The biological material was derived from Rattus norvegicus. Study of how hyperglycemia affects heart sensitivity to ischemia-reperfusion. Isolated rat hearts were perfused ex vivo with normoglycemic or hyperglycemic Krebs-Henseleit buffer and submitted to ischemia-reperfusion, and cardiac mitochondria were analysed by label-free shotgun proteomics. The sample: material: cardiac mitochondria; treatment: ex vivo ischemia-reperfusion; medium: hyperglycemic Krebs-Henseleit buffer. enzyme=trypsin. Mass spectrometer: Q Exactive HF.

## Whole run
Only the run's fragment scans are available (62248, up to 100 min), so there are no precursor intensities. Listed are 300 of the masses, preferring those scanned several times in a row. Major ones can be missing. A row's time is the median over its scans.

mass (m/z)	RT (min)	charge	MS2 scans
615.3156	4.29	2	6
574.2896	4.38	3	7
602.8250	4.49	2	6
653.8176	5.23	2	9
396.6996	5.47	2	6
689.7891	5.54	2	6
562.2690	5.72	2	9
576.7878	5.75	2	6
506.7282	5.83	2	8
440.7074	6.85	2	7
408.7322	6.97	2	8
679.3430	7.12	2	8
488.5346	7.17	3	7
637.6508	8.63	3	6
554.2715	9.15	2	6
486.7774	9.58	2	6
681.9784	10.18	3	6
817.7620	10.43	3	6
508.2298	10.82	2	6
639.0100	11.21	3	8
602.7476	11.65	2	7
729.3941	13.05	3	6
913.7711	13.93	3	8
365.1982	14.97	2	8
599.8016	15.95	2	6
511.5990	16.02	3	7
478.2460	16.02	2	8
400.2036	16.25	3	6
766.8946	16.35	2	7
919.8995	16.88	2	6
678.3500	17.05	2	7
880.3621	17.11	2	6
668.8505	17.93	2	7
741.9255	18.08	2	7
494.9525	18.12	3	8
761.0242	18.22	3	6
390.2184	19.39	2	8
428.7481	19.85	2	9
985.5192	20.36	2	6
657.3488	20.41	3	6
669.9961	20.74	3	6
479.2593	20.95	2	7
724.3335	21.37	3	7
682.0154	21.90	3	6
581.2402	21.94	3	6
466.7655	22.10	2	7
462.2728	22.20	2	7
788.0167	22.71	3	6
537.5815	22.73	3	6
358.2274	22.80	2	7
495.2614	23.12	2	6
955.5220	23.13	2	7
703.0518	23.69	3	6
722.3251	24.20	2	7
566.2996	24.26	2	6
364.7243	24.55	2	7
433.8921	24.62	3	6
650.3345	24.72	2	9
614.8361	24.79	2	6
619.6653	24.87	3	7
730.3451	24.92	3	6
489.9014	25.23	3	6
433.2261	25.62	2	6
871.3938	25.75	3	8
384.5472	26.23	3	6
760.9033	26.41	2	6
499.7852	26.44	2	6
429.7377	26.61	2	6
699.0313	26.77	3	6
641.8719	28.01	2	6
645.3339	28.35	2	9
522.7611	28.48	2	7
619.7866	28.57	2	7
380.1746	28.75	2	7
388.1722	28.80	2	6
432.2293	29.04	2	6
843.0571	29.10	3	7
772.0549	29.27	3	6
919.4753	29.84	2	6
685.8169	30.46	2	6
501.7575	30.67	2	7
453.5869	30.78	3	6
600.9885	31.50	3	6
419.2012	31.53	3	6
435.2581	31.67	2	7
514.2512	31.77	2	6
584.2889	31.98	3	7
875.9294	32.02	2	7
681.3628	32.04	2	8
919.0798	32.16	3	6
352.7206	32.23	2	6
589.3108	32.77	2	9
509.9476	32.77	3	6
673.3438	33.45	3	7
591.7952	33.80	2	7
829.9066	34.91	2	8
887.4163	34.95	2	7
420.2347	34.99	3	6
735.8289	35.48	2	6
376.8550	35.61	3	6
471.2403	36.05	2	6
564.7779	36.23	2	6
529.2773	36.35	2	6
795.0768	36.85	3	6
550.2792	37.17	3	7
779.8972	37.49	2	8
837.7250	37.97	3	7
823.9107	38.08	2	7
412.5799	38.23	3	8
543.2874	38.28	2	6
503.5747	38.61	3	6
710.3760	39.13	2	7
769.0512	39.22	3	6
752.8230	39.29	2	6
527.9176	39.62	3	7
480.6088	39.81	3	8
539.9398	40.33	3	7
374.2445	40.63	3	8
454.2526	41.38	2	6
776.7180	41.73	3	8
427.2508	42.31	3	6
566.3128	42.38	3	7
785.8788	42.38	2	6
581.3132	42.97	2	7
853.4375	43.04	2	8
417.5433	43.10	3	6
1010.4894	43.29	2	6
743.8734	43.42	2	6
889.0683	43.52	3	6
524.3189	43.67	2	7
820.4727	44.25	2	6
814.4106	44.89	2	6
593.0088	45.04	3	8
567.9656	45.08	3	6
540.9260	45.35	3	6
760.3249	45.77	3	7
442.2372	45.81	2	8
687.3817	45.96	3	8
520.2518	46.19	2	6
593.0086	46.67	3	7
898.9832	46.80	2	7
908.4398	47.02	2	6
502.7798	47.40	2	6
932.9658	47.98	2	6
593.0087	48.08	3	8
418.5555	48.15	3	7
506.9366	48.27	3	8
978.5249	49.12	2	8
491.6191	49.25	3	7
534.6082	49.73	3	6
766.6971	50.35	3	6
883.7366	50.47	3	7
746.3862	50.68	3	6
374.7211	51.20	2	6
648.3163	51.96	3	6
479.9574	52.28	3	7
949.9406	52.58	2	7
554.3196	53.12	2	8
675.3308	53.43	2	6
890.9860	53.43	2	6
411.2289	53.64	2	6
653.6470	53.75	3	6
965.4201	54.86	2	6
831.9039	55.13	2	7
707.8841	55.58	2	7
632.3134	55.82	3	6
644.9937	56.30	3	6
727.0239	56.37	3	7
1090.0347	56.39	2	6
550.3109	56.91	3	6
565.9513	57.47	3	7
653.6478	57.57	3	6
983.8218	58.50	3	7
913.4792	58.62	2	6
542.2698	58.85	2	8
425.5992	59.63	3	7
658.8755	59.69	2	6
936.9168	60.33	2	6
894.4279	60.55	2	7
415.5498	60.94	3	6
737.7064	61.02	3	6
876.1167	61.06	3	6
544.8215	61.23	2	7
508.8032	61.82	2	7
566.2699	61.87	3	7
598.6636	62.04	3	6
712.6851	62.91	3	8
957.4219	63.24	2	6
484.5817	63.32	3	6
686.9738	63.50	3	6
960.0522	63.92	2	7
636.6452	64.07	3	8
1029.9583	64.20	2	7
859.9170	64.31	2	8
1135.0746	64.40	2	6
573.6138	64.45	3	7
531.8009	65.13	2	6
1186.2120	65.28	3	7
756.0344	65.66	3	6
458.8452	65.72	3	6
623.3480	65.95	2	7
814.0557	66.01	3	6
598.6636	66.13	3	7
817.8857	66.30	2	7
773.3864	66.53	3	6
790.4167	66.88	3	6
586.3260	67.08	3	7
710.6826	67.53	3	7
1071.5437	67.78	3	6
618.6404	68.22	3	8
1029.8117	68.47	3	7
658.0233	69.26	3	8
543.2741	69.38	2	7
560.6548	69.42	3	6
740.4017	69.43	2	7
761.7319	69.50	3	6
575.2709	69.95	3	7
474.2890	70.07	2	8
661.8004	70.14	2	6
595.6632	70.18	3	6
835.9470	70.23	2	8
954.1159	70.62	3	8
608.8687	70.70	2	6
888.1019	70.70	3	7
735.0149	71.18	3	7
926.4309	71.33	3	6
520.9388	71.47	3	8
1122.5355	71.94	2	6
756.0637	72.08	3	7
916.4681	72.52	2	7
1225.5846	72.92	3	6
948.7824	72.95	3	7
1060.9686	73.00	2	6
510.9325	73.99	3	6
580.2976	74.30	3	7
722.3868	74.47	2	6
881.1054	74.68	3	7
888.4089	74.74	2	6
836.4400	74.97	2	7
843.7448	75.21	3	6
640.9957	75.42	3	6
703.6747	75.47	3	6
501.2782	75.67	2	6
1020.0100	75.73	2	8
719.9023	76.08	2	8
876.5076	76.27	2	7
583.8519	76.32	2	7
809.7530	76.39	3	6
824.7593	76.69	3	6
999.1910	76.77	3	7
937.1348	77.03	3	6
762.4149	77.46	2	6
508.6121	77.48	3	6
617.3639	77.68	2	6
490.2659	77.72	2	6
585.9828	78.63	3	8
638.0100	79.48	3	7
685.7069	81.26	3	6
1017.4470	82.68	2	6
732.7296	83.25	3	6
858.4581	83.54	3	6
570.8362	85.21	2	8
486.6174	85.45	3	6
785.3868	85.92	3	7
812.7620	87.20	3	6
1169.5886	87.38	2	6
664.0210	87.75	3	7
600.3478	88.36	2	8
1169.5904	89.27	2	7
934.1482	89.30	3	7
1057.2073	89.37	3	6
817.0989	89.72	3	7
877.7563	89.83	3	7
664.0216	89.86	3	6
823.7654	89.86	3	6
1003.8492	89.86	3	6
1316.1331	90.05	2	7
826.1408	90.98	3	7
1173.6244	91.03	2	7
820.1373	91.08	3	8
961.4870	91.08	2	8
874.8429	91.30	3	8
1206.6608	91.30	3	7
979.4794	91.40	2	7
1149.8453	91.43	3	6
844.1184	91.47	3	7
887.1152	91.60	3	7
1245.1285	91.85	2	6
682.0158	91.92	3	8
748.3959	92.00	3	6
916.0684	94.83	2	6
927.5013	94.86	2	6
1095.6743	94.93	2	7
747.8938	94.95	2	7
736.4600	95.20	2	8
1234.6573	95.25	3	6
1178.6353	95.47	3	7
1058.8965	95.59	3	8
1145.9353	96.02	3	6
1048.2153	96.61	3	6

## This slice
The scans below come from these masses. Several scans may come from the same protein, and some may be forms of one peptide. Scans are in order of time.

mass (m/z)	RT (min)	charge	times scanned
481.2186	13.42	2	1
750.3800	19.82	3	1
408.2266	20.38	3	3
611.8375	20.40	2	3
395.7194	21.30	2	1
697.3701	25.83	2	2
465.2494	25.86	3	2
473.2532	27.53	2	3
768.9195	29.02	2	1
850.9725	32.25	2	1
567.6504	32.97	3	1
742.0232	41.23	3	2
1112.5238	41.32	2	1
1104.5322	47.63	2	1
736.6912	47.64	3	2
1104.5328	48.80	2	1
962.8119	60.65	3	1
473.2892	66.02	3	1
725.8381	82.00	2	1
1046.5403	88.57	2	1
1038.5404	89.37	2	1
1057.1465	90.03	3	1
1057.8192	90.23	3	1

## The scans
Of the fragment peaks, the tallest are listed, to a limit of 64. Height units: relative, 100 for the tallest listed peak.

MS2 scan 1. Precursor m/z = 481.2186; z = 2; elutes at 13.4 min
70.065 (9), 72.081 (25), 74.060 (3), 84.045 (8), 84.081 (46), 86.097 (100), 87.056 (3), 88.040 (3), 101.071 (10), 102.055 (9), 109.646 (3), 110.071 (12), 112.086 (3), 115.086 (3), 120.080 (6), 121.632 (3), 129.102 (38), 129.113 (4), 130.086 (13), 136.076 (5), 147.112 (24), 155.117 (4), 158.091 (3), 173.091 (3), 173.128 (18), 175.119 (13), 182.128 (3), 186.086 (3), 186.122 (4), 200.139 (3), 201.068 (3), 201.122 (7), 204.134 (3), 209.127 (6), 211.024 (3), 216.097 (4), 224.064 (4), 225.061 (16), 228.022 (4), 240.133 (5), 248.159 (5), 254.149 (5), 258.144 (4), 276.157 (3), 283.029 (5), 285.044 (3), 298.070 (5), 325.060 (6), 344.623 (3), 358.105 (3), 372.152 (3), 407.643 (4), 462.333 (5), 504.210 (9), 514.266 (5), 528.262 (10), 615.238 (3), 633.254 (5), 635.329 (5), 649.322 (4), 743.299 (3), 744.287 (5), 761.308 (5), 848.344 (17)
Ion assignments:
147.112 y1
276.157 y2
504.210 y3
633.254 y4
761.308 y5
848.344 y6
201.122 b2
129.102 y1-18
130.086 y1-17
258.144 y2-18
615.238 y4-18
743.299 y5-18
744.287 y5-17
372.152 y5-18^2+
173.128 a2
84.045 immonium E-18
84.081 immonium K-17
86.097 immonium L/I
101.071 immonium Q
102.055 immonium E
Match: LSQEC[+125.0477]EK
Reliability: 99%

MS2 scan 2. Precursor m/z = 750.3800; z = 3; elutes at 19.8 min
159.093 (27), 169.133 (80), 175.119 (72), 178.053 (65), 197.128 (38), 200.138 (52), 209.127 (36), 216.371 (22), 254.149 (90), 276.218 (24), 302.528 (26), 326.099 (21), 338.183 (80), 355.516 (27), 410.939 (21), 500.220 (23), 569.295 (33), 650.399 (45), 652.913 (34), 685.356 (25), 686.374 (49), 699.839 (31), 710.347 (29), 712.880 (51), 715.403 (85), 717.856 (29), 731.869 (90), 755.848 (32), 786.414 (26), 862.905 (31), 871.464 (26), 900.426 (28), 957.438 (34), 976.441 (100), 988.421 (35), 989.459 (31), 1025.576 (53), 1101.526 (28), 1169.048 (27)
Ion assignments: no ion series assigned
Match: not identified

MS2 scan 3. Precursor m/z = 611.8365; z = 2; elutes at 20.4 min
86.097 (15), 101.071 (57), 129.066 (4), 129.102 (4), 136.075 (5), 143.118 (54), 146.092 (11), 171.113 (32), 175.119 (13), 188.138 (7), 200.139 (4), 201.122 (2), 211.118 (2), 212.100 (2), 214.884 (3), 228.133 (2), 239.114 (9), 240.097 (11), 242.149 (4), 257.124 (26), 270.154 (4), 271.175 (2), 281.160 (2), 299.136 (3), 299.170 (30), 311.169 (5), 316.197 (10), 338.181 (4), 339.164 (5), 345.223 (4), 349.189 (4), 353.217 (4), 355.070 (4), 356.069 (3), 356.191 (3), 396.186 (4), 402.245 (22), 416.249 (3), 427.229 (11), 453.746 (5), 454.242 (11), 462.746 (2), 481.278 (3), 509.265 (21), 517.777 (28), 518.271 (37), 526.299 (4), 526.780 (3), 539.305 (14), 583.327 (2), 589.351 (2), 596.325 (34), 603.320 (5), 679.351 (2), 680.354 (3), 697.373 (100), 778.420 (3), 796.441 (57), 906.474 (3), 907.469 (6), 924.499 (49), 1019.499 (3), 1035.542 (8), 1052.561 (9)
Ion assignments:
175.119 y1
345.223 y3
402.245 y4
539.305 y5
596.325 y6
697.373 y7
349.189 y7^2+
796.441 y8
924.499 y9
1052.561 y10
526.780 y10^2+
583.327 y11^2+
171.113 b2
299.170 b3
427.229 b4
526.299 b5
907.469 y9-17
453.746 y9-18^2+
454.242 y9-17^2+
517.777 y10-18^2+
518.271 y10-17^2+
281.160 b3-18
509.265 b5-17
143.118 a2
271.175 a3
603.320 prec-17^2+
200.139 int. QV-28
201.122 int. VT
228.133 int. QV
242.149 int. LQ
257.124 int. QQ
356.191 int. QQV
86.097 immonium L/I
101.071 immonium Q
Match: GLQQVTGHGGLR
Reliability: 99%

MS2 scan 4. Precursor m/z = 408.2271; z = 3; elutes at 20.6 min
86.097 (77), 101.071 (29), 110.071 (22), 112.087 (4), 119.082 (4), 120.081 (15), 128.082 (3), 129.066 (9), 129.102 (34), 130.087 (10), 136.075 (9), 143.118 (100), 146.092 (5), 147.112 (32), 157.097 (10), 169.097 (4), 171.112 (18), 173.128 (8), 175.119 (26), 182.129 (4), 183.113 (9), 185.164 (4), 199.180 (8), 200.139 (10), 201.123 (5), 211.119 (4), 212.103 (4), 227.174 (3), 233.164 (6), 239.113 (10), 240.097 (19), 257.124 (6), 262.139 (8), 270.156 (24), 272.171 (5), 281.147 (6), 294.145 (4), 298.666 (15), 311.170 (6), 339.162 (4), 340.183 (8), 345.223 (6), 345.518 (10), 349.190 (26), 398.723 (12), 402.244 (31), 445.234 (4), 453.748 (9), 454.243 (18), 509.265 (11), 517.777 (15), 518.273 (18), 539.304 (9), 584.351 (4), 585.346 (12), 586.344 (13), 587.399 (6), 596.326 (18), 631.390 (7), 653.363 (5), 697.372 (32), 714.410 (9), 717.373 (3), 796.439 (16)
Same neutral mass as scan 3, at another charge and at about the same time. Shared peaks include that scan's y1, y3, y4, y5, y6, y7, y7^2+ and y8.
Ion assignments:
175.119 y1
345.223 y3
402.244 y4
539.304 y5
270.156 y5^2+
596.326 y6
298.666 y6^2+
697.372 y7
349.190 y7^2+
796.439 y8
398.723 y8^2+
171.112 b2
340.183 y7-18^2+
453.748 y9-18^2+
454.243 y9-17^2+
517.777 y10-18^2+
518.273 y10-17^2+
509.265 b5-17
143.118 a2
173.128 int. VT-28
183.113 int. VT-18
201.123 int. VT
257.124 int. QQ
86.097 immonium L/I
101.071 immonium Q
110.071 immonium H
112.087 immonium R-17
Match: GLQQVTGHGGLR
Reliability: 99%

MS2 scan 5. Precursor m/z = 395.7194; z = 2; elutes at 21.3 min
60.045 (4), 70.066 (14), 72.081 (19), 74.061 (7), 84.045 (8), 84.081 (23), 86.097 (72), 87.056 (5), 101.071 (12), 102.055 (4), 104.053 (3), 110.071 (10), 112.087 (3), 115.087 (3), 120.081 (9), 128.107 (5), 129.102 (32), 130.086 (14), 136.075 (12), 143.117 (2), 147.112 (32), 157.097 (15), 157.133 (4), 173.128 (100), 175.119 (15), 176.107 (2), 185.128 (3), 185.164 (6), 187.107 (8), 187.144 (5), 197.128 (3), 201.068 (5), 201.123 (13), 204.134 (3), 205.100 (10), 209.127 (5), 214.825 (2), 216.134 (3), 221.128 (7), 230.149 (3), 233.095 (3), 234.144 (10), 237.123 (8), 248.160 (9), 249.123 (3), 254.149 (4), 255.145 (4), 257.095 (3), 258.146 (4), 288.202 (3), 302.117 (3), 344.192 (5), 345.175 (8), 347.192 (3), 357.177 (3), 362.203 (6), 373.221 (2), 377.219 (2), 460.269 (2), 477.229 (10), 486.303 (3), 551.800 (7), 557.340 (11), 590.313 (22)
Ion assignments:
147.112 y1
234.144 y2
362.203 y3
477.229 y4
590.313 y5
201.123 b2
129.102 y1-18
130.086 y1-17
216.134 y2-18
344.192 y3-18
345.175 y3-17
60.045 a1
173.128 a2
357.177 int. LDQ
84.045 immonium Q-17
84.081 immonium K-17
86.097 immonium L/I
101.071 immonium Q
Match: SILDQSK
Reliability: 98%

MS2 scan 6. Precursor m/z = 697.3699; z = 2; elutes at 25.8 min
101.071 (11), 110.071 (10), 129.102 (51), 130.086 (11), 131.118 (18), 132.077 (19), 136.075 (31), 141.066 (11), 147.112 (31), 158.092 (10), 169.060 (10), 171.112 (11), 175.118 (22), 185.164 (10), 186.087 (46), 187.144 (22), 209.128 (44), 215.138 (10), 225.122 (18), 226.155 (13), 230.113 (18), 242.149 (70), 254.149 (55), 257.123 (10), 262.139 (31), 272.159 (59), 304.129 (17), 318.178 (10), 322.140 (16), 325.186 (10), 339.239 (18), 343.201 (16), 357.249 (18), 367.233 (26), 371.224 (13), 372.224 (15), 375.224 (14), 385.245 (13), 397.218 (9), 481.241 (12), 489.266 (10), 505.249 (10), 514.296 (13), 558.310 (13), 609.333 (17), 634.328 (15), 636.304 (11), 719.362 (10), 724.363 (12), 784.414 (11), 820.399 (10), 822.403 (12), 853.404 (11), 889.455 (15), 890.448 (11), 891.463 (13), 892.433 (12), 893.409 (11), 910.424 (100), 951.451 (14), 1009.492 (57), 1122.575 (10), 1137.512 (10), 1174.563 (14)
Ion assignments:
147.112 y1
318.178 y3
481.241 y4
609.333 y5
724.363 y6
853.404 y7
910.424 y8
1009.492 y9
505.249 y9^2+
1122.575 y10
171.112 b2
272.159 b3
385.245 b4
129.102 y1-18
130.086 y1-17
254.149 b3-18
367.233 b4-18
357.249 a4
136.075 immonium Y
Match: LGTLVGEDKYGNK
Reliability: 99%
Probable co-eluting peptide: ANAGEESVM[+15.9949]NLDK (2+), giving b2 186.087, b3 257.123, y2 262.139, y3 375.224, y4 489.266, y5 636.304, y7 822.403, y10 1137.512

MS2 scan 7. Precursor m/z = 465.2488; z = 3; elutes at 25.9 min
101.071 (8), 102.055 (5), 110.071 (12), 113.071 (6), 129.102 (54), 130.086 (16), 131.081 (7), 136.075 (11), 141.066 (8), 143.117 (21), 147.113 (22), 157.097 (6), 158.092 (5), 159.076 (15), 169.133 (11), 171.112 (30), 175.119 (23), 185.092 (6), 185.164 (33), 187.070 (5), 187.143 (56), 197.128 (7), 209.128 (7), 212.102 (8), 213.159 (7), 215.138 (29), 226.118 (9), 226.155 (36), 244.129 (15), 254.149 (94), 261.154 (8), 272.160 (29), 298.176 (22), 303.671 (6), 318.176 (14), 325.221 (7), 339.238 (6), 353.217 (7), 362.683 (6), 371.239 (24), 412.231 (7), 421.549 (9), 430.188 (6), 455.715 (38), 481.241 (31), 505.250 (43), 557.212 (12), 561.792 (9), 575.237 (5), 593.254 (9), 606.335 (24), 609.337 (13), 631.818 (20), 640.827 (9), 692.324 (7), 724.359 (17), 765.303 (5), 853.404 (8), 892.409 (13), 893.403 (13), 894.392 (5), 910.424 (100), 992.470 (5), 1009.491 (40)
The same neutral mass as scan 6, in a different charge state and at about the same time. Shared peaks include that scan's y3, y4, y5, y6, y7, y8, y9 and y9^2+.
Ion assignments:
147.113 y1
261.154 y2
131.081 y2^2+
318.176 y3
481.241 y4
609.337 y5
724.359 y6
362.683 y6^2+
853.404 y7
910.424 y8
455.715 y8^2+
1009.491 y9
505.250 y9^2+
561.792 y10^2+
640.827 y12^2+
171.112 b2
272.160 b3
129.102 y1-18
130.086 y1-17
244.129 y2-17
892.409 y8-18
893.403 y8-17
992.470 y9-17
631.818 y12-18^2+
254.149 b3-18
143.117 a2
141.066 int. GT-18
157.097 int. VG
159.076 int. GT
185.164 int. LV-28
187.070 int. GE
187.143 int. TL-28
197.128 int. TL-18
213.159 int. LV
215.138 int. TL
102.055 immonium E
136.075 immonium Y
Match: LGTLVGEDKYGNK
Reliability: 99%

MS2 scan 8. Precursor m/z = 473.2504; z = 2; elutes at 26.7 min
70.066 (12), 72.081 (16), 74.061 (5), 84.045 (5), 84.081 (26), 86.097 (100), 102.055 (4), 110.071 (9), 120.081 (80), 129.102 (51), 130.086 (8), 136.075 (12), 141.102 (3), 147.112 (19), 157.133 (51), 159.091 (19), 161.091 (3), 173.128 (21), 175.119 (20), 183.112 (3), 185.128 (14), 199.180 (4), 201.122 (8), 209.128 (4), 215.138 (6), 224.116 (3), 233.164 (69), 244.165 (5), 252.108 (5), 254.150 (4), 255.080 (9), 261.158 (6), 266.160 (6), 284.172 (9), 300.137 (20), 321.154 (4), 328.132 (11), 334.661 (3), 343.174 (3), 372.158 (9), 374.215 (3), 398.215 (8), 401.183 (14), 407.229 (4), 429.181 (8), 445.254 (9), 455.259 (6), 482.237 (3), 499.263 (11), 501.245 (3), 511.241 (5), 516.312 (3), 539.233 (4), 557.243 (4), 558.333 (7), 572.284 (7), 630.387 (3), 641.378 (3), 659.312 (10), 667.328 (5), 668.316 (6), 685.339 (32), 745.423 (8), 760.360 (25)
Ion assignments:
147.112 y1
284.172 y2
398.215 y3
499.263 y4
685.339 y5
343.174 y5^2+
261.158 b2
129.102 y1-18
130.086 y1-17
266.160 y2-18
482.237 y4-17
667.328 y5-18
668.316 y5-17
334.661 y5-17^2+
233.164 a2
224.116 int. NH-28
252.108 int. NH
539.233 int. WTNH
74.061 immonium T
84.081 immonium K-17
86.097 immonium L/I
110.071 immonium H
120.081 immonium F
159.091 immonium W
Match: FIWTNHK
Reliability: 85%

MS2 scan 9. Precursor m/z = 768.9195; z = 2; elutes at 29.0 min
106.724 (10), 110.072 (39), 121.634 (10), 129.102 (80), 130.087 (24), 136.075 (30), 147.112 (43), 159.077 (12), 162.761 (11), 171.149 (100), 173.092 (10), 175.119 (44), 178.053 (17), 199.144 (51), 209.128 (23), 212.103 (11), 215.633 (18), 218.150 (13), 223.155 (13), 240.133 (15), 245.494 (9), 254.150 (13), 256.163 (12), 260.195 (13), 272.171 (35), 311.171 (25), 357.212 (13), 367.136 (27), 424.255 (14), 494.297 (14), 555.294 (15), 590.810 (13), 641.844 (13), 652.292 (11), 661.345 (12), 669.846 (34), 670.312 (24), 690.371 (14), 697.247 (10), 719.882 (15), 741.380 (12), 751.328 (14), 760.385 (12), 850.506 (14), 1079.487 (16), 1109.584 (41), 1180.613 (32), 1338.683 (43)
Ion assignments:
147.112 y1
260.195 y2
494.297 y4
850.506 y7
1109.584 y10
555.294 y10^2+
1180.613 y11
590.810 y11^2+
1338.683 y13
669.846 y13^2+
199.144 b2
256.163 b3
357.212 b4
129.102 y1-18
130.087 y1-17
661.345 y13-17^2+
171.149 a2
159.077 int. GT
173.092 int. TA
136.075 immonium Y
Match: VVGTAGSDEKVAYLK
Reliability: 99%

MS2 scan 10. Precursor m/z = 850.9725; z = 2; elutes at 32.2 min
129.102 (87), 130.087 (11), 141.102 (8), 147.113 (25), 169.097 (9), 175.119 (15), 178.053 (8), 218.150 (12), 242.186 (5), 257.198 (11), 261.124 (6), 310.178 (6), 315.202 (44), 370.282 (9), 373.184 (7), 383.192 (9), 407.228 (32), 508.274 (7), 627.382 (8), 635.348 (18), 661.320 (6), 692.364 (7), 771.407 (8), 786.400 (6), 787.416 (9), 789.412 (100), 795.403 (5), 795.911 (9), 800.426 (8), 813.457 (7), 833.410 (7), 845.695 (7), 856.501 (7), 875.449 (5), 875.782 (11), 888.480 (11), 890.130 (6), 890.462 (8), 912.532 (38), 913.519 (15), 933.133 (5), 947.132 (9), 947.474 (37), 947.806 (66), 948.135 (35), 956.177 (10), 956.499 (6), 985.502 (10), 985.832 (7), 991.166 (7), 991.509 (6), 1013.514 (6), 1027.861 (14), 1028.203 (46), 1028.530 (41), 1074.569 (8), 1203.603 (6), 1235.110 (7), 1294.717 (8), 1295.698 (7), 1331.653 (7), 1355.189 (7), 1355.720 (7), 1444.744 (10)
Ion assignments:
147.113 y1
310.178 y2
407.228 y3
508.274 y4
692.364 y6
789.412 y7
888.480 y8
1074.569 y9
1203.603 y10
1331.653 y11
1444.744 y12
257.198 b2
370.282 b3
627.382 b5
813.457 b6
912.532 b7
1294.717 b11
129.102 y1-18
130.087 y1-17
771.407 y7-18
383.192 int. PPST
Match: KKIQEWVPPSTPYK
Reliability: 99%

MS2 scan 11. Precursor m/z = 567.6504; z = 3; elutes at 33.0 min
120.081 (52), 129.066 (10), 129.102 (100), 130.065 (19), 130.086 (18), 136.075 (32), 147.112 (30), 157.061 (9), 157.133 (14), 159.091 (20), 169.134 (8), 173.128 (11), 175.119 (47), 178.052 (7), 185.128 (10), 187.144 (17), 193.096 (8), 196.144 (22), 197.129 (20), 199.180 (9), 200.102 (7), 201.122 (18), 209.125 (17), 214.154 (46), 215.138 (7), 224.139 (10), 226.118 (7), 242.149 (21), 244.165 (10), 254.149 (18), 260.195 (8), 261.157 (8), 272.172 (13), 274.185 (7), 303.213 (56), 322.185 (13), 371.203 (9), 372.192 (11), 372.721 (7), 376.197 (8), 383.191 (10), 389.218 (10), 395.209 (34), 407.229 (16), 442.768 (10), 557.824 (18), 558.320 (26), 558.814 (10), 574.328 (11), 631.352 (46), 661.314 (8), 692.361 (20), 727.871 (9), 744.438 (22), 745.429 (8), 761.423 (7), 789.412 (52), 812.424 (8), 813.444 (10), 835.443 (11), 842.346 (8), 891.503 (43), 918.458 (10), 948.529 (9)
The same neutral mass as scan 10, at another charge. The peaks in common include that scan's y1, y3, y6 and y7.
Ion assignments:
147.112 y1
407.229 y3
692.361 y6
789.412 y7
395.209 y7^2+
129.102 b2^2+
130.086 y1-17
383.191 int. PPST
136.075 immonium Y
159.091 immonium W
Match: KKIQEWVPPSTPYK
Reliability: 90%
Probable co-eluting peptide: QIFLGGVDKR (2+), giving y1 175.119, b2 242.149, y2 303.213, b3 389.218, y5 574.328, y6 631.352, y7 744.438, y8 891.503

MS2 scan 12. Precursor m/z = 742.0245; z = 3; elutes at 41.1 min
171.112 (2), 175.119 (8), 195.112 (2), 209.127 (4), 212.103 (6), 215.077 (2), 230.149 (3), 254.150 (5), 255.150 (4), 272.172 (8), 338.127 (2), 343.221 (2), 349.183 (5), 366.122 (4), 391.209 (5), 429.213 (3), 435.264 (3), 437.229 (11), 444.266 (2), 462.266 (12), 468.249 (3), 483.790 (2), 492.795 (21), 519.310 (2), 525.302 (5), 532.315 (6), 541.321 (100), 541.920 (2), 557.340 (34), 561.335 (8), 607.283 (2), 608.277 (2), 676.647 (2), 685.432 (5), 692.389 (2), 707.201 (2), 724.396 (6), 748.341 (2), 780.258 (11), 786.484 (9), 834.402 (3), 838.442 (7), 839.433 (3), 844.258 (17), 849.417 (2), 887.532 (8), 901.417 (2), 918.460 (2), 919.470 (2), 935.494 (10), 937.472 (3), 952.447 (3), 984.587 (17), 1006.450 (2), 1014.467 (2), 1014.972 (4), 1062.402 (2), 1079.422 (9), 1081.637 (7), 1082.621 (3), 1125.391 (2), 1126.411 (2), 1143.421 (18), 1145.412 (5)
Ion assignments:
175.119 y1
557.340 y5
685.432 y6
343.221 y6^2+
786.484 y7
887.532 y8
444.266 y8^2+
984.587 y9
492.795 y9^2+
1081.637 y10
541.321 y10^2+
437.229 b3
1143.421 b8
435.264 y8-18^2+
483.790 y9-18^2+
532.315 y10-18^2+
1079.422 b8-64
272.172 a2
195.112 int. PP
230.149 int. TK
338.127 int. HC[+125.0477]-28
366.122 int. HC[+125.0477]
525.302 int. PPTTK
Match: WLHC[+125.0477]M[+15.9949]TDDPPTTKPLTAR
Reliability: 90%

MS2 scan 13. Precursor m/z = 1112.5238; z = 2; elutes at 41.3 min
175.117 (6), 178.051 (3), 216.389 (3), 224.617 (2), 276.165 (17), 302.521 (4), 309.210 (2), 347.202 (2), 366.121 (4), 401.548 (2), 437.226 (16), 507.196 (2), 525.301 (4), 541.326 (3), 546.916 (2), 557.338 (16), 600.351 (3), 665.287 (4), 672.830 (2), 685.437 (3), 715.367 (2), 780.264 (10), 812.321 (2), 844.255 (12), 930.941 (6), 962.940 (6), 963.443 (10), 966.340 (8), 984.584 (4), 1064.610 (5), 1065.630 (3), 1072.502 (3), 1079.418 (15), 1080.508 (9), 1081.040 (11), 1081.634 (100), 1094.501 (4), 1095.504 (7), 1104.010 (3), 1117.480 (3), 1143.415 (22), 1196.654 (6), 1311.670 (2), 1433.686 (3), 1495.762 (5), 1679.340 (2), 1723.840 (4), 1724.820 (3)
The same neutral mass as scan 12, in a different charge state and at about the same time. Recurring here: that scan's b3, b8, y1, y5, y6, y9, y10 and y10^2+.
Ion assignments:
175.117 y1
347.202 y3
557.338 y5
685.437 y6
984.584 y9
1081.634 y10
541.326 y10^2+
1196.654 y11
1311.670 y12
962.940 y16^2+
437.226 b3
665.287 b4
812.321 b5
1143.415 b8
1064.610 y10-17
1495.762 y14-64
930.941 y16-64^2+
1079.418 b8-64
1104.010 prec-17^2+
366.121 int. HC[+125.0477]
525.301 int. PPTTK
963.443 y16^2+ isotope
Match: WLHC[+125.0477]M[+15.9949]TDDPPTTKPLTAR
Reliability: 90%

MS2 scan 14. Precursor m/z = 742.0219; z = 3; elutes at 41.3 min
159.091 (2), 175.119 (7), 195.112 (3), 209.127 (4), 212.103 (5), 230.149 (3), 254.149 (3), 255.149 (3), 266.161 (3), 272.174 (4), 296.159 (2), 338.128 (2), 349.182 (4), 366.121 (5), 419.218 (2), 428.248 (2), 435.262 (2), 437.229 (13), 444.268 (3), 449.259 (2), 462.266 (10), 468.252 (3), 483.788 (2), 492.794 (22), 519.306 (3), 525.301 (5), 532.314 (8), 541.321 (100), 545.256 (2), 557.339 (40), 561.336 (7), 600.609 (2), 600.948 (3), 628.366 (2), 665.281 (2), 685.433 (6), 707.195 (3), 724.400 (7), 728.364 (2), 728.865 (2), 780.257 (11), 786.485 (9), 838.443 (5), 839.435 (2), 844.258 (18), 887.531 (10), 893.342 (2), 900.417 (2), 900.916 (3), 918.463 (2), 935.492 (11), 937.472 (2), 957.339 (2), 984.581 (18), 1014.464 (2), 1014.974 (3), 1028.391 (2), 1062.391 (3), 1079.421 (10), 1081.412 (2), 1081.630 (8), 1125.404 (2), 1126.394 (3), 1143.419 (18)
The same precursor as scan 12 and at about the same time. Shared peaks include that scan's y6, y7, y8, y8^2+, y9, y9^2+, y10 and y10^2+.
Ion assignments:
175.119 y1
557.339 y5
685.433 y6
786.485 y7
887.531 y8
444.268 y8^2+
984.581 y9
492.794 y9^2+
1081.630 y10
541.321 y10^2+
437.229 b3
665.281 b4
1028.391 b7
1143.419 b8
435.262 y8-18^2+
483.788 y9-18^2+
532.314 y10-18^2+
419.218 b3-18
1079.421 b8-64
1125.404 b8-18
272.174 a2
195.112 int. PP
230.149 int. TK
296.159 int. PPT
338.128 int. HC[+125.0477]-28
366.121 int. HC[+125.0477]
428.248 int. PTTK
525.301 int. PPTTK
159.091 immonium W
Match: WLHC[+125.0477]M[+15.9949]TDDPPTTKPLTAR
Reliability: 99%

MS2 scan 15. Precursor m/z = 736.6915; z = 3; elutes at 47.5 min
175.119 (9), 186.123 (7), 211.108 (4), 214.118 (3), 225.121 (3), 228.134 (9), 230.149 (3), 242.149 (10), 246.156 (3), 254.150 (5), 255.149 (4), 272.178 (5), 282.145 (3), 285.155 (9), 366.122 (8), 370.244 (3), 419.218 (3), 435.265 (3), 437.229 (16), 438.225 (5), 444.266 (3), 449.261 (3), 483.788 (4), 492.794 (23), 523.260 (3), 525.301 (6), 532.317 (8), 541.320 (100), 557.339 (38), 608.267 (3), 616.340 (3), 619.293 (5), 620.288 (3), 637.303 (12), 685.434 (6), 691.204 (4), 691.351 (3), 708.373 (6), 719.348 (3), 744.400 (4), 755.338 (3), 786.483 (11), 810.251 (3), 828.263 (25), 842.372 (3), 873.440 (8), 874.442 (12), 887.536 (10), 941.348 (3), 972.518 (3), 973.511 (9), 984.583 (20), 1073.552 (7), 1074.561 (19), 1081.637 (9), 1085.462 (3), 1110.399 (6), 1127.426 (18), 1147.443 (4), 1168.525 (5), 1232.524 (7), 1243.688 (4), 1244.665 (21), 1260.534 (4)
Compared with scan 13, this peptide measures about 15.98 Da lighter. Shared peaks include that scan's b3, y1, y5, y6, y9, y10 and y10^2+. Shifted by that mass: scan 13's b8 to 1127.426.
Ion assignments:
175.119 y1
246.156 y2
557.339 y5
685.434 y6
786.483 y7
887.536 y8
444.266 y8^2+
984.583 y9
492.794 y9^2+
1081.637 y10
541.320 y10^2+
437.229 b3
1127.426 b8
435.265 y8-18^2+
483.788 y9-18^2+
532.317 y10-18^2+
419.218 b3-18
272.178 a2
230.149 int. TK
366.122 int. HC[+125.0477]
525.301 int. PPTTK
Match: WLHC[+125.0477]MTDDPPTTKPLTAR
Reliability: 99%
Probable co-eluting peptide: VQGLTVEQAEAVAR (2+), giving b2 228.134, b3 285.155, y6 616.340, y7 744.400, y8 873.440, y10 1073.552

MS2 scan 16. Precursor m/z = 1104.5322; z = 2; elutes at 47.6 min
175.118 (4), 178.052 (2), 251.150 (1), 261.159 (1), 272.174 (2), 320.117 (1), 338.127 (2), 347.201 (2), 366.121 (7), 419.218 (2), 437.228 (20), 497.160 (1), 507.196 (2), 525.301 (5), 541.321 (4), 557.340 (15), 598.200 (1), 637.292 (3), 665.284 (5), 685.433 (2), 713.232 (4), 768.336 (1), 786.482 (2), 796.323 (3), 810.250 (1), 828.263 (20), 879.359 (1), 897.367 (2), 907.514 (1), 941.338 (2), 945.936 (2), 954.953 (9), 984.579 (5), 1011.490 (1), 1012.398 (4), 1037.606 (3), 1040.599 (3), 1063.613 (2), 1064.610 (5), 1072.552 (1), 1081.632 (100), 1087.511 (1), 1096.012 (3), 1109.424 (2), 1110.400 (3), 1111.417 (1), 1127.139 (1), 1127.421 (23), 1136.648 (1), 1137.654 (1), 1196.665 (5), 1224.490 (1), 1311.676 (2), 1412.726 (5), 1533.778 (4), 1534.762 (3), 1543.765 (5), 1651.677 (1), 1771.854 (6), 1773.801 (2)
Same neutral mass as scan 15, at another charge and at about the same time. The peaks in common include that scan's b8, y1, y5, y6, y7, y9, y10 and y10^2+.
Ion assignments:
175.118 y1
347.201 y3
557.340 y5
685.433 y6
786.482 y7
984.579 y9
1081.632 y10
541.321 y10^2+
1196.665 y11
1311.676 y12
1412.726 y13
1543.765 y14
954.953 y16^2+
1011.490 y17^2+
437.228 b3
665.284 b4
796.323 b5
897.367 b6
1012.398 b7
1127.421 b8
1224.490 b9
1063.613 y10-18
1064.610 y10-17
945.936 y16-18^2+
419.218 b3-18
879.359 b6-18
1109.424 b8-18
272.174 a2
637.292 a4
1096.012 prec-17^2+
251.150 int. LH
338.127 int. HC[+125.0477]-28
366.121 int. HC[+125.0477]
497.160 int. HC[+125.0477]M
525.301 int. PPTTK
Match: WLHC[+125.0477]MTDDPPTTKPLTAR
Reliability: 99%

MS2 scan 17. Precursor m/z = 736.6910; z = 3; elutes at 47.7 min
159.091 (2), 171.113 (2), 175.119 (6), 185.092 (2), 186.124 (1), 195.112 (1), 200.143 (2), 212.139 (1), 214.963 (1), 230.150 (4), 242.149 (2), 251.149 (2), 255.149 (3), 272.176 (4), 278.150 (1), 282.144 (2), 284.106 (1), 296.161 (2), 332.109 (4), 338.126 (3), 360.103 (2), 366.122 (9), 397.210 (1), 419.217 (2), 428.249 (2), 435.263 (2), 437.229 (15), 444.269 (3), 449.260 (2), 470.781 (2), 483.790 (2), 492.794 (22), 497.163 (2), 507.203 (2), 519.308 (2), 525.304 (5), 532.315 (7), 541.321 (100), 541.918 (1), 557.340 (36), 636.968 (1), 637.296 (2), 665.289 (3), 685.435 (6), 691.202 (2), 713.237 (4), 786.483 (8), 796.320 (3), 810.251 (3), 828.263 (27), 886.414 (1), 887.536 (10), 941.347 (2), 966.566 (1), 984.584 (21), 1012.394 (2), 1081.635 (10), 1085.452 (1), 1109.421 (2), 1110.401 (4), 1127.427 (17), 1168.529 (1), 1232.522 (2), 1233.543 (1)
Same neutral mass as scan 16, at another charge and at about the same time. The peaks in common include that scan's b8, y1, y5, y6, y7, y9, y10 and y10^2+.
Ion assignments:
175.119 y1
557.340 y5
685.435 y6
786.483 y7
887.536 y8
444.269 y8^2+
984.584 y9
492.794 y9^2+
1081.635 y10
541.321 y10^2+
886.414 y15^2+
636.968 y16^3+
437.229 b3
665.289 b4
796.320 b5
1012.394 b7
1127.427 b8
435.263 y8-18^2+
966.566 y9-18
483.790 y9-18^2+
532.315 y10-18^2+
419.217 b3-18
1109.421 b8-18
272.176 a2
195.112 int. PP
212.139 int. TK-18
230.150 int. TK
251.149 int. LH
278.150 int. PPT-18
296.161 int. PPT
332.109 int. TDD
338.126 int. HC[+125.0477]-28
360.103 int. C[+125.0477]M
366.122 int. HC[+125.0477]
397.210 int. PPTT
428.249 int. PTTK
497.163 int. HC[+125.0477]M
525.304 int. PPTTK
159.091 immonium W
Match: WLHC[+125.0477]MTDDPPTTKPLTAR
Reliability: 99%

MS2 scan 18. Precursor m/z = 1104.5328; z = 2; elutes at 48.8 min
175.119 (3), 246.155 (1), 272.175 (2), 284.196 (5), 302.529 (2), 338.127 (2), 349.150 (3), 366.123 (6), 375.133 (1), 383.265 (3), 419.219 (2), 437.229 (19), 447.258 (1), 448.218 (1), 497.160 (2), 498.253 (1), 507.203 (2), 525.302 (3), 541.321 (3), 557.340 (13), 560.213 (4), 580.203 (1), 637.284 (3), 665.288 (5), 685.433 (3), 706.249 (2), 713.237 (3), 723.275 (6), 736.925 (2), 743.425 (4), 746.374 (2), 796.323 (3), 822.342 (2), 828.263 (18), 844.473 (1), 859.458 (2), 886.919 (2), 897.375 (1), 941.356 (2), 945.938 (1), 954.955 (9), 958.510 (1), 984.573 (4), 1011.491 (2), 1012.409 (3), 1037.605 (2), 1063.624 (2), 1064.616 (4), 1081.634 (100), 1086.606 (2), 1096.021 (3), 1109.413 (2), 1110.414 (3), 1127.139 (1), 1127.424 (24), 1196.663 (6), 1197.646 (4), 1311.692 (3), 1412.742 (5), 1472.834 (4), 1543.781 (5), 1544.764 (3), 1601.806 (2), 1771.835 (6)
Same neutral mass as scan 17, at another charge. Shared peaks include that scan's b7, b8, y1, y5, y6, y9, y10 and y10^2+.
Ion assignments:
175.119 y1
246.155 y2
557.340 y5
685.433 y6
984.573 y9
1081.634 y10
541.321 y10^2+
1196.663 y11
1311.692 y12
1412.742 y13
1543.781 y14
1771.835 y15
954.955 y16^2+
1011.491 y17^2+
437.229 b3
665.288 b4
796.323 b5
897.375 b6
1012.409 b7
1127.424 b8
1063.624 y10-18
1064.616 y10-17
945.938 y16-18^2+
419.219 b3-18
1109.413 b8-18
272.175 a2
1096.021 prec-17^2+
338.127 int. HC[+125.0477]-28
366.123 int. HC[+125.0477]
497.160 int. HC[+125.0477]M
525.302 int. PPTTK
1110.414 b8-18 isotope
Match: WLHC[+125.0477]MTDDPPTTKPLTAR
Reliability: 99%

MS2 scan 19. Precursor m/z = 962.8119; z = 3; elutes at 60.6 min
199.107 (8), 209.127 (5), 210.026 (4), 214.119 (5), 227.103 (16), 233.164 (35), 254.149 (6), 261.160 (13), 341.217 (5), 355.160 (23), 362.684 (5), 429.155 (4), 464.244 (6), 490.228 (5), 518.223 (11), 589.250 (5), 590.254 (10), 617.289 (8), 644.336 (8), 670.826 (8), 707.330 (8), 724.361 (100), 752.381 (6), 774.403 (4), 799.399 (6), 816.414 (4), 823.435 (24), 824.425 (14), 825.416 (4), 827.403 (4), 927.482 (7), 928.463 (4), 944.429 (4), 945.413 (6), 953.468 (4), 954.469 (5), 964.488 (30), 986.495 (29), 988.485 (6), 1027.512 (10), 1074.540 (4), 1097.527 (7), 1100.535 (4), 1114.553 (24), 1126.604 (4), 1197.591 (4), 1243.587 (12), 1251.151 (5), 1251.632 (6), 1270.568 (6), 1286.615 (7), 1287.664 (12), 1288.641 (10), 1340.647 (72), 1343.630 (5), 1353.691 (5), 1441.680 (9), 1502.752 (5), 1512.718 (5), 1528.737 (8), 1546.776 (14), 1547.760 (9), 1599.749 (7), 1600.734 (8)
Ion assignments:
464.244 y4
724.361 y6
362.684 y6^2+
823.435 y7
986.495 y8
1114.553 y9
1243.587 y10
1340.647 y11
670.826 y11^2+
1441.680 y12
1512.718 y13
1599.749 y14
261.160 b2
799.399 b6
927.482 b7
1074.540 b8
1287.664 b10
644.336 b10^2+
1546.776 b13
707.330 y6-17
1097.527 y9-17
233.164 a2
199.107 int. TP
214.119 int. NV
227.103 int. PE
355.160 int. PEQ
518.223 int. PEQY
617.289 int. PEQYV
Match: FIWTNHKFNVSATPEQYVPYSTTR
Reliability: 99%

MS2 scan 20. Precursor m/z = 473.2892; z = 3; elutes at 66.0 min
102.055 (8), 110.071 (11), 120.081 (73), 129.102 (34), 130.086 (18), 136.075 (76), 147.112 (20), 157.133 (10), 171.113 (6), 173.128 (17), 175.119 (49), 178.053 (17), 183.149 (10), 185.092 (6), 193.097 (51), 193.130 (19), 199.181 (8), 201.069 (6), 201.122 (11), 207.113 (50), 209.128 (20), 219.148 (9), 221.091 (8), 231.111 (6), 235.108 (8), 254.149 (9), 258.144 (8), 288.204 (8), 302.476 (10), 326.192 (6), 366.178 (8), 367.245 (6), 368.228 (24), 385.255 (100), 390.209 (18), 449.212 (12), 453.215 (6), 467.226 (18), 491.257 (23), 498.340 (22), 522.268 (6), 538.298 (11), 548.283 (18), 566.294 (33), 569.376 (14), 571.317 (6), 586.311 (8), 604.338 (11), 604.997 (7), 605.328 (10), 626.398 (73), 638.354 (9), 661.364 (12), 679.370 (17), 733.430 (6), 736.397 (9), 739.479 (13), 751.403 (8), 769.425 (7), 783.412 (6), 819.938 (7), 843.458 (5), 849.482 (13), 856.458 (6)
Ion assignments:
175.119 y1
288.204 y2
385.255 y3
193.130 y3^2+
498.340 y4
569.376 y5
626.398 y6
739.479 y7
366.178 b3
467.226 b4
566.294 b5
679.370 b6
849.482 b8
367.245 y3-18
368.228 y3-17
449.212 b4-18
548.283 b5-18
661.364 b6-18
201.122 a2
538.298 a5
171.113 int. LG
110.071 immonium H
Match: IDHTVLLGALPLR
Reliability: 99%

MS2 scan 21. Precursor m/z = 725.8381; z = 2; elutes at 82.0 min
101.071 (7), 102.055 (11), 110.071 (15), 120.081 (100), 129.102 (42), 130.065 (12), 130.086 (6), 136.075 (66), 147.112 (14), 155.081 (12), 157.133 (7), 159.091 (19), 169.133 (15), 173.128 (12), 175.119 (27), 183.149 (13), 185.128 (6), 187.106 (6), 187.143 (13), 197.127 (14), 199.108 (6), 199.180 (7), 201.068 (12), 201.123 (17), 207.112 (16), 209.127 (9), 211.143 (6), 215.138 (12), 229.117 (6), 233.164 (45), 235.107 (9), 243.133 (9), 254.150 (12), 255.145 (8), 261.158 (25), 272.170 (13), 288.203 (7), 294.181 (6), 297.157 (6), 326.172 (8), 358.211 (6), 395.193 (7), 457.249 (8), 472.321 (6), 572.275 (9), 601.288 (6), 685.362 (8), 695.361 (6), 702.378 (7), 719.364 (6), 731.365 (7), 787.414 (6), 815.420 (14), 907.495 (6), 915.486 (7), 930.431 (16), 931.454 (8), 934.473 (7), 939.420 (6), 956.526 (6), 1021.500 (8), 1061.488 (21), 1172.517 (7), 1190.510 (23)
Ion assignments:
175.119 y1
472.321 y4
294.181 y5^2+
702.378 y6
930.431 y7
1061.488 y8
1190.510 y9
261.158 b2
685.362 y6-17
1172.517 y9-18
233.164 a2
102.055 immonium E
120.081 immonium F
Match: FLEMC[+125.0477]DDLLAR
Reliability: 99%

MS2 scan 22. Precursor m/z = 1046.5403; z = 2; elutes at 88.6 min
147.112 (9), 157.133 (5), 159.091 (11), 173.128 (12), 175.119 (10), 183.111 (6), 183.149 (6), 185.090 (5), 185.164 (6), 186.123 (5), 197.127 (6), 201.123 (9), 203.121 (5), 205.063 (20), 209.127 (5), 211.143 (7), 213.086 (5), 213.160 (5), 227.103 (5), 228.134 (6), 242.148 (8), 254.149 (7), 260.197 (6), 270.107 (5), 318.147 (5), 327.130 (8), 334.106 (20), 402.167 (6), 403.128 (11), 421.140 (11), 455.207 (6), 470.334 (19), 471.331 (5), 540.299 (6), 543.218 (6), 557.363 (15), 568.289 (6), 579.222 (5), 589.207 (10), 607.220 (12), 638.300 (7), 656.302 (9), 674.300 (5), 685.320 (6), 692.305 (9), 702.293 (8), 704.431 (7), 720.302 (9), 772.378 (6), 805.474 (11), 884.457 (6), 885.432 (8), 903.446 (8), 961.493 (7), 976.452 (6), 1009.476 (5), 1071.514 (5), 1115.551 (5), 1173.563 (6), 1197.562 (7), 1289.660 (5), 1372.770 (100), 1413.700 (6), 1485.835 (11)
Ion assignments:
147.112 y1
260.197 y2
470.334 y4
557.363 y5
704.431 y6
805.474 y7
1372.770 y12
1485.835 y13
205.063 b2
334.106 b3
421.140 b4
607.220 b5
720.302 b6
270.107 b3-64
403.128 b4-18
543.218 b5-64
589.207 b5-18
656.302 b6-64
702.293 b6-18
579.222 a5
692.305 a6
183.149 int. IP-28
185.090 int. SP
211.143 int. IP
227.103 int. PE
159.091 immonium W
Match: M[+15.9949]GESWIPEDLLTFSPILK
Reliability: 99%

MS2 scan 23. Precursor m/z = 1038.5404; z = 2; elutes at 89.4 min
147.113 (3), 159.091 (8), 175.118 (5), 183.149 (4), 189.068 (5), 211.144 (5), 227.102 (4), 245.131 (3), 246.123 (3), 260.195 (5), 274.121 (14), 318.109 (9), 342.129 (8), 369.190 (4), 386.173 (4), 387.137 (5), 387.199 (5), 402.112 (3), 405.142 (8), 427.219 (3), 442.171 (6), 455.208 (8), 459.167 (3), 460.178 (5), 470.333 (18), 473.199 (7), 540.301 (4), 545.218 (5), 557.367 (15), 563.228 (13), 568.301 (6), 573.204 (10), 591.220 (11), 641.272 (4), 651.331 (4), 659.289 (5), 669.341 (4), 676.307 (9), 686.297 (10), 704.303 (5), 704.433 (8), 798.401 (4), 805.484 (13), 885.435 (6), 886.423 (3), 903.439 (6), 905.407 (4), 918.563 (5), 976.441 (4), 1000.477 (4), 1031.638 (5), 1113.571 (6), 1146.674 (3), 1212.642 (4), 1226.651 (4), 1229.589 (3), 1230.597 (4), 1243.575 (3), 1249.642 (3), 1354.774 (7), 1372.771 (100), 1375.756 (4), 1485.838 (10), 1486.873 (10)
Compared with scan 22, this peptide measures about 16.00 Da lighter. Shared peaks include that scan's y1, y2, y4, y5, y6, y7, y12 and y13. Moved by the same mass: scan 22's b2 to 189.068, b3 to 318.109, b4 to 405.142, b5 to 591.220, b6 to 704.303.
Ion assignments:
147.113 y1
260.195 y2
470.333 y4
557.367 y5
704.433 y6
805.484 y7
918.563 y8
1031.638 y9
1146.674 y10
1372.771 y12
1485.838 y13
189.068 b2
318.109 b3
405.142 b4
591.220 b5
704.303 b6
1354.774 y12-18
387.137 b4-18
573.204 b5-18
686.297 b6-18
563.228 a5
676.307 a6
183.149 int. IP-28
211.144 int. IP
227.102 int. PE
342.129 int. PED
369.190 int. SWI-18
387.199 int. SWI
460.178 int. GESW
669.341 int. PEDLLT
159.091 immonium W
Match: MGESWIPEDLLTFSPILK
Reliability: 99%

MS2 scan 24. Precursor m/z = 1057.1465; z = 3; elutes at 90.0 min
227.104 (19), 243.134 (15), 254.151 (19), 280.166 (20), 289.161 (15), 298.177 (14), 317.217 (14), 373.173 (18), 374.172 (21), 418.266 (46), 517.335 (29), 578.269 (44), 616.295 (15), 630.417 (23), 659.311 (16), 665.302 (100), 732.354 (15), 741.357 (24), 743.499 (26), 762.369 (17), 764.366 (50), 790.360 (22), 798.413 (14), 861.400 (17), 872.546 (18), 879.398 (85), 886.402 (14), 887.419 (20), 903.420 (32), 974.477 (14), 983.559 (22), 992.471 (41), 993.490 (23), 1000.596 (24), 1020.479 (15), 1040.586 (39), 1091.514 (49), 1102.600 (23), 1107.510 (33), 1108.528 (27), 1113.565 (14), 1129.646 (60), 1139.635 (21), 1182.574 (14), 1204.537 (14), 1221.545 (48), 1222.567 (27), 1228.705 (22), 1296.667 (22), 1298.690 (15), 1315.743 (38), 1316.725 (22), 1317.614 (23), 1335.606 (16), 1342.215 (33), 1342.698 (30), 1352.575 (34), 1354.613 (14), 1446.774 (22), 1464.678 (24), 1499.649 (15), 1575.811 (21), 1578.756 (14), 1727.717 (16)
Ion assignments:
289.161 y2
578.269 y5
665.302 y6
764.366 y7
879.398 y8
992.471 y9
1107.510 y10
1221.545 y11
1352.575 y12
1499.649 y13
1727.717 y14
903.420 b9
1113.565 b11
374.172 y7-17^2+
861.400 y8-18
974.477 y9-18
1204.537 y11-17
886.402 b9-17
1182.574 b12-18
1296.667 b13-17
280.166 int. PLS-18
298.177 int. PLS
Match: LMSANASDLPLSIEC[+125.0477]FMNDIDVSGTMNR
Reliability: 90%

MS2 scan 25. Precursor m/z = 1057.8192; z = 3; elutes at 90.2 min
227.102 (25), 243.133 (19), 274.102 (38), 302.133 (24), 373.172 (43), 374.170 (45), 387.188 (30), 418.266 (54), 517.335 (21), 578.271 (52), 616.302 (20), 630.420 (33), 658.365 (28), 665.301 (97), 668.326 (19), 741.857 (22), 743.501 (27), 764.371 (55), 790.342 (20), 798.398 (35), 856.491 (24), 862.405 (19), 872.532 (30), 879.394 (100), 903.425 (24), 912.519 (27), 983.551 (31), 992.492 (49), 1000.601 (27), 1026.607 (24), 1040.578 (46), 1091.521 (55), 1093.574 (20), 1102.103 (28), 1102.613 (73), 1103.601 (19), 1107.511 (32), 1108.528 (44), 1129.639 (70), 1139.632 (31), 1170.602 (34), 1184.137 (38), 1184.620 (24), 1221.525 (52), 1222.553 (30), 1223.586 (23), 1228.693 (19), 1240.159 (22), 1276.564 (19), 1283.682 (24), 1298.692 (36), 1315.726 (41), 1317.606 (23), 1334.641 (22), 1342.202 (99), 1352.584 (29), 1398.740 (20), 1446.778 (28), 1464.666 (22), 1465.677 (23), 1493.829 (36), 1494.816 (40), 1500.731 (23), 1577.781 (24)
Ion assignments:
578.271 y5
665.301 y6
764.371 y7
879.394 y8
992.492 y9
1107.511 y10
1352.584 y12
790.342 b8
903.425 b9
374.170 y7-17^2+
274.102 int. ASD
302.133 int. DVS
387.188 int. ASDL
Match: LMSANASDLPLSIEC[+125.0477]FMNDIDVSGTMNR at M+2
Reliability: 90%

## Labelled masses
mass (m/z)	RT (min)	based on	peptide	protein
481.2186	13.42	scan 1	LSQEC[+125.0477]EK	Hspa4
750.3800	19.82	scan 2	unknown	-
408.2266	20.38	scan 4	GLQQVTGHGGLR	Ndufa12
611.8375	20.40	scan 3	GLQQVTGHGGLR	Ndufa12
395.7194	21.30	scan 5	SILDQSK	Hspa4
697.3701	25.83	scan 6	LGTLVGEDKYGNK	Ndufa12
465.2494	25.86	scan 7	LGTLVGEDKYGNK	Ndufa12
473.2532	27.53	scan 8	FIWTNHK	Ndufa12
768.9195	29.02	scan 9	VVGTAGSDEKVAYLK	Ptgr1
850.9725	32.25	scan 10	KKIQEWVPPSTPYK	Ndufa12
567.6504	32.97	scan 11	KKIQEWVPPSTPYK	Ndufa12
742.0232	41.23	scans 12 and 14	WLHC[+125.0477]M[+15.9949]TDDPPTTKPLTAR	Ndufa12
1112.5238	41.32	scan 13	WLHC[+125.0477]M[+15.9949]TDDPPTTKPLTAR	Ndufa12
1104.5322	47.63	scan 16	WLHC[+125.0477]MTDDPPTTKPLTAR	Ndufa12
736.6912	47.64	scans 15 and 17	WLHC[+125.0477]MTDDPPTTKPLTAR	Ndufa12
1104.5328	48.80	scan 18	WLHC[+125.0477]MTDDPPTTKPLTAR	Ndufa12
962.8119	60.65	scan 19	FIWTNHKFNVSATPEQYVPYSTTR	Ndufa12
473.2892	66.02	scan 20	IDHTVLLGALPLR	Ptpmt1
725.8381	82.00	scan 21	FLEMC[+125.0477]DDLLAR	Hspa4
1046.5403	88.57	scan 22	M[+15.9949]GESWIPEDLLTFSPILK	Cox15
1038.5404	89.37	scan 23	MGESWIPEDLLTFSPILK	Cox15
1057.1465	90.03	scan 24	LMSANASDLPLSIEC[+125.0477]FMNDIDVSGTMNR	Hspa4
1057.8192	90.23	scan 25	LMSANASDLPLSIEC[+125.0477]FMNDIDVSGTMNR at M+2	Hspa4

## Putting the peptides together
- Scans 1, 5, 21, 24 and 25: 4 peptides of Heat shock 70 kDa protein 4 (Hspa4, O88600). These scans cover residues 266-272, 276-303, 306-316 and 323-329 of its 840 residues.
- Scans 3, 4, 6, 7, 8, 10, 11, 12, 13, 14, 15, 16, 17, 18 and 19: 6 peptides of NADH dehydrogenase [ubiquinone] 1 alpha subcomplex subunit 12 (Ndufa12, F1LXA0). These scans cover residues 14-25, 39-51, 93-110 and 112-149 of its 149 residues.